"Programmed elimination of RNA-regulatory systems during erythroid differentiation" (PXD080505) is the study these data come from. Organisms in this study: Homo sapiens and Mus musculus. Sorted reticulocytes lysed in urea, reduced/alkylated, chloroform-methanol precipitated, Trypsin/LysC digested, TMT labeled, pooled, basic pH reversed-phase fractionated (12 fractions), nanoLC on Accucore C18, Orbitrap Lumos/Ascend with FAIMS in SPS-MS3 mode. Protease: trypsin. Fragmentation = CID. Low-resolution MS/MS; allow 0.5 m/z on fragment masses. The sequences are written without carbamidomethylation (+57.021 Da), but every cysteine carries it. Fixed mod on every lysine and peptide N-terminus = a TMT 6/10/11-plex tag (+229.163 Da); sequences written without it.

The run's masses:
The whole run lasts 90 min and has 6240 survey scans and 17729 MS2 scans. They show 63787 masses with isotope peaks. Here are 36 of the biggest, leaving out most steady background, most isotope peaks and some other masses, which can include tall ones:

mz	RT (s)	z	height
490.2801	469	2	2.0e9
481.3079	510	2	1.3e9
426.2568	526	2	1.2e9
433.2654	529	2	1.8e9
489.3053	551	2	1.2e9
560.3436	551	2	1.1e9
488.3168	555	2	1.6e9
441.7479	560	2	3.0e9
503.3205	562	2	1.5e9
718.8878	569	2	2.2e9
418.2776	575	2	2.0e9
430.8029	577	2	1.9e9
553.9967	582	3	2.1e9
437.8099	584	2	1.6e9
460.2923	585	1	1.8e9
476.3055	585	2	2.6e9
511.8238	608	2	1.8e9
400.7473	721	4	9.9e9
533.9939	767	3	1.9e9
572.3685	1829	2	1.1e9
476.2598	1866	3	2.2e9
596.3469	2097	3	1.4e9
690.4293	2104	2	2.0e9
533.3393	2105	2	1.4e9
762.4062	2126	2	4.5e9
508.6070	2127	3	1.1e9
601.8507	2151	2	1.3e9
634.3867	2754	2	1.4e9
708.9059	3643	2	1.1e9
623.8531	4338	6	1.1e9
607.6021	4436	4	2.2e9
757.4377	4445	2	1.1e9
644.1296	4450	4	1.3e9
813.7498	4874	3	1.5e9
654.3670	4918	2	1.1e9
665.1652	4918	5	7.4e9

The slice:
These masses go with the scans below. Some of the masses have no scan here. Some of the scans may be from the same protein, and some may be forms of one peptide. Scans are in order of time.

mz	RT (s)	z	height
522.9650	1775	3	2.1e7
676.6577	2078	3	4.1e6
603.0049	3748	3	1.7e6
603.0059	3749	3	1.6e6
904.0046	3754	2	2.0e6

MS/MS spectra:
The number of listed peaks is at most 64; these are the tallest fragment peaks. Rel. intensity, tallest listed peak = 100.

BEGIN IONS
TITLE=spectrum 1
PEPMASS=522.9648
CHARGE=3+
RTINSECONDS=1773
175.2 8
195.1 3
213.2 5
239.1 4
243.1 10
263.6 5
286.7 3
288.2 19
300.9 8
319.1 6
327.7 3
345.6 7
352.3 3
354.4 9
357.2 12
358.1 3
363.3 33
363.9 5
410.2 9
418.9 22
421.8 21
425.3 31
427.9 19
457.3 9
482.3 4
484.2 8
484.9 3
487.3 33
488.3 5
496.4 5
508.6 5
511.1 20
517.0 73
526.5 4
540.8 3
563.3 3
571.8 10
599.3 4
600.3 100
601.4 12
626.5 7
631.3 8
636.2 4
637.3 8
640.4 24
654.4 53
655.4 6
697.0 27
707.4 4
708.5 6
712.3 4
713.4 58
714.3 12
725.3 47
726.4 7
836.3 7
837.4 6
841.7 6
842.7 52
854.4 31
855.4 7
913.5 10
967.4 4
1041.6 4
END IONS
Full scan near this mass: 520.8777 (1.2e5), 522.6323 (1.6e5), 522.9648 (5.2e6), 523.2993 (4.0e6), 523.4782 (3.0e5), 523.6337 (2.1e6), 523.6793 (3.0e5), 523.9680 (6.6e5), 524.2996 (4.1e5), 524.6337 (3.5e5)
Fragment assignments:
175.2  y1 +R
288.2  y2 +I
425.3  y3 +H
263.6  y4^2+ +T
654.4  y5 +Q
327.7  y5^2+
725.3  y6 +A
363.3  y6^2+
854.4  y7 +E
427.9  y7^2+
484.2  y8^2+ +L
540.8  y9^2+ +L
487.3  b2 +QE
600.3  b3 +L
300.9  b3^2+
713.4  b4 +L
357.2  b4^2+
421.8  b5^2+ +E
913.5  b6 +A
457.3  b6^2+
1041.6  b7 +Q
571.8  b8^2+ +T
640.4  b9^2+ +H
697.0  b10^2+ +I
707.4  y6-H2O
354.4  y6-H2O^2+
418.9  y7-H2O^2+
517.0  parent-H2O^3+
488.3  b2 13C
601.4  b3 13C
655.4  y5 13C
714.3  b4 13C
726.4  y6 13C
855.4  y7 13C
Putative peptide: QELLEAQTHIR
Posterior probability: 0.99
Source protein: Dehydrogenase/reductase SDR family member 11 (Dhrs11, Q3U0B3)

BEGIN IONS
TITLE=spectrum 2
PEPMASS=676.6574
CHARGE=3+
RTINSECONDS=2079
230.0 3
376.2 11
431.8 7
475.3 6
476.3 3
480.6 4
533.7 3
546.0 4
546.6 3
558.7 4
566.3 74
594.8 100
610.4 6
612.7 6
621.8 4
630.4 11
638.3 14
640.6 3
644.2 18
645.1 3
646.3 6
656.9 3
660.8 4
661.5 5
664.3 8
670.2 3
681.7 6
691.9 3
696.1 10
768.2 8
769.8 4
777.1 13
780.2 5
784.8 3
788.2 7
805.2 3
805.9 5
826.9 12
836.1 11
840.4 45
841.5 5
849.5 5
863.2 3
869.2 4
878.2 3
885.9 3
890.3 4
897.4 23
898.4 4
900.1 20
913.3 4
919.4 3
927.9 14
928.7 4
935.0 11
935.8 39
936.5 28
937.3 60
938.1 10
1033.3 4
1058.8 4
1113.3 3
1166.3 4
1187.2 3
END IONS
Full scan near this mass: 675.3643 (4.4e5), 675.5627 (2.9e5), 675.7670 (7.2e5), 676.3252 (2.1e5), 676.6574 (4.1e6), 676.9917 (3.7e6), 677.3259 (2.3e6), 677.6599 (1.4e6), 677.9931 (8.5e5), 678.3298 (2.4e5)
Fragment assignments: none
Putative peptide: unassigned

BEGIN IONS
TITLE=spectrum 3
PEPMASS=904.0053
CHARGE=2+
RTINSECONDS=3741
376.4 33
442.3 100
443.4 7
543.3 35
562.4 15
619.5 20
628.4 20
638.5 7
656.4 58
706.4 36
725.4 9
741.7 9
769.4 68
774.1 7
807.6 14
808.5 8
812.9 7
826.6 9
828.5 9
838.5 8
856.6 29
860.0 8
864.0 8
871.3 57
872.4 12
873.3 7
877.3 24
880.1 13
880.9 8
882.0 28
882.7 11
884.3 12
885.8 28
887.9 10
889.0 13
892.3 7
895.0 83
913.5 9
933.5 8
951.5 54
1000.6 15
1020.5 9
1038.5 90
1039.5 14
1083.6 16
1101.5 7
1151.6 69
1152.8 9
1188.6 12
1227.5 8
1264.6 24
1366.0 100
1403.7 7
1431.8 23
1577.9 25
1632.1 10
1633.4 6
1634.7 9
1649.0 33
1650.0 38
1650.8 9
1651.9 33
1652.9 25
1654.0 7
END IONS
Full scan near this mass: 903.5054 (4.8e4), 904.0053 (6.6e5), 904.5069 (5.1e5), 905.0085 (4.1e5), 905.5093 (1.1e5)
Fragment assignments:
376.4  y1 +K
562.4  y2 +W
619.5  y3 +G
706.4  y4 +S
807.6  y5 +T
951.5  y7 +GS
1038.5  y8 +S
1151.6  y9 +L
1264.6  y10 +L
1366.0  y11 +T
442.3  b2 +PD
543.3  b3 +T
656.4  b4 +L
769.4  b5 +L
856.6  b6 +S
913.5  b7 +G
1000.6  b8 +S
1101.5  b9 +T
1188.6  b10 +S
1431.8  b12 +GW
933.5  y7-H2O
1020.5  y8-H2O
638.5  b4-H2O
838.5  b6-H2O
1083.6  b9-H2O
1227.5  b11-H2O
628.4  a4
828.5  a6
1403.7  a12
895.0  parent-H2O^2+
443.4  b2 13C
808.5  y5 13C
1039.5  y8 13C
1152.8  y9 13C
Putative peptide: PDTLLSGSTSGWK
Posterior probability: 0.99
Source protein: Dehydrogenase/reductase SDR family member 11 (Dhrs11, Q3U0B3)

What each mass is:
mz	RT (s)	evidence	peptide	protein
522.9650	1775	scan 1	QELLEAQTHIR	Dhrs11
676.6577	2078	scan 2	no label	-
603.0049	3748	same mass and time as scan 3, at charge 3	PDTLLSGSTSGWK	Dhrs11
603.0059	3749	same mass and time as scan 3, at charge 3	PDTLLSGSTSGWK	Dhrs11
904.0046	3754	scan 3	PDTLLSGSTSGWK	Dhrs11

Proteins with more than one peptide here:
- Scans 1 and 3: 2 peptides of Dehydrogenase/reductase SDR family member 11 (Dhrs11, Q3U0B3). These scans cover residues 103-115 and 182-192 of its 260 residues.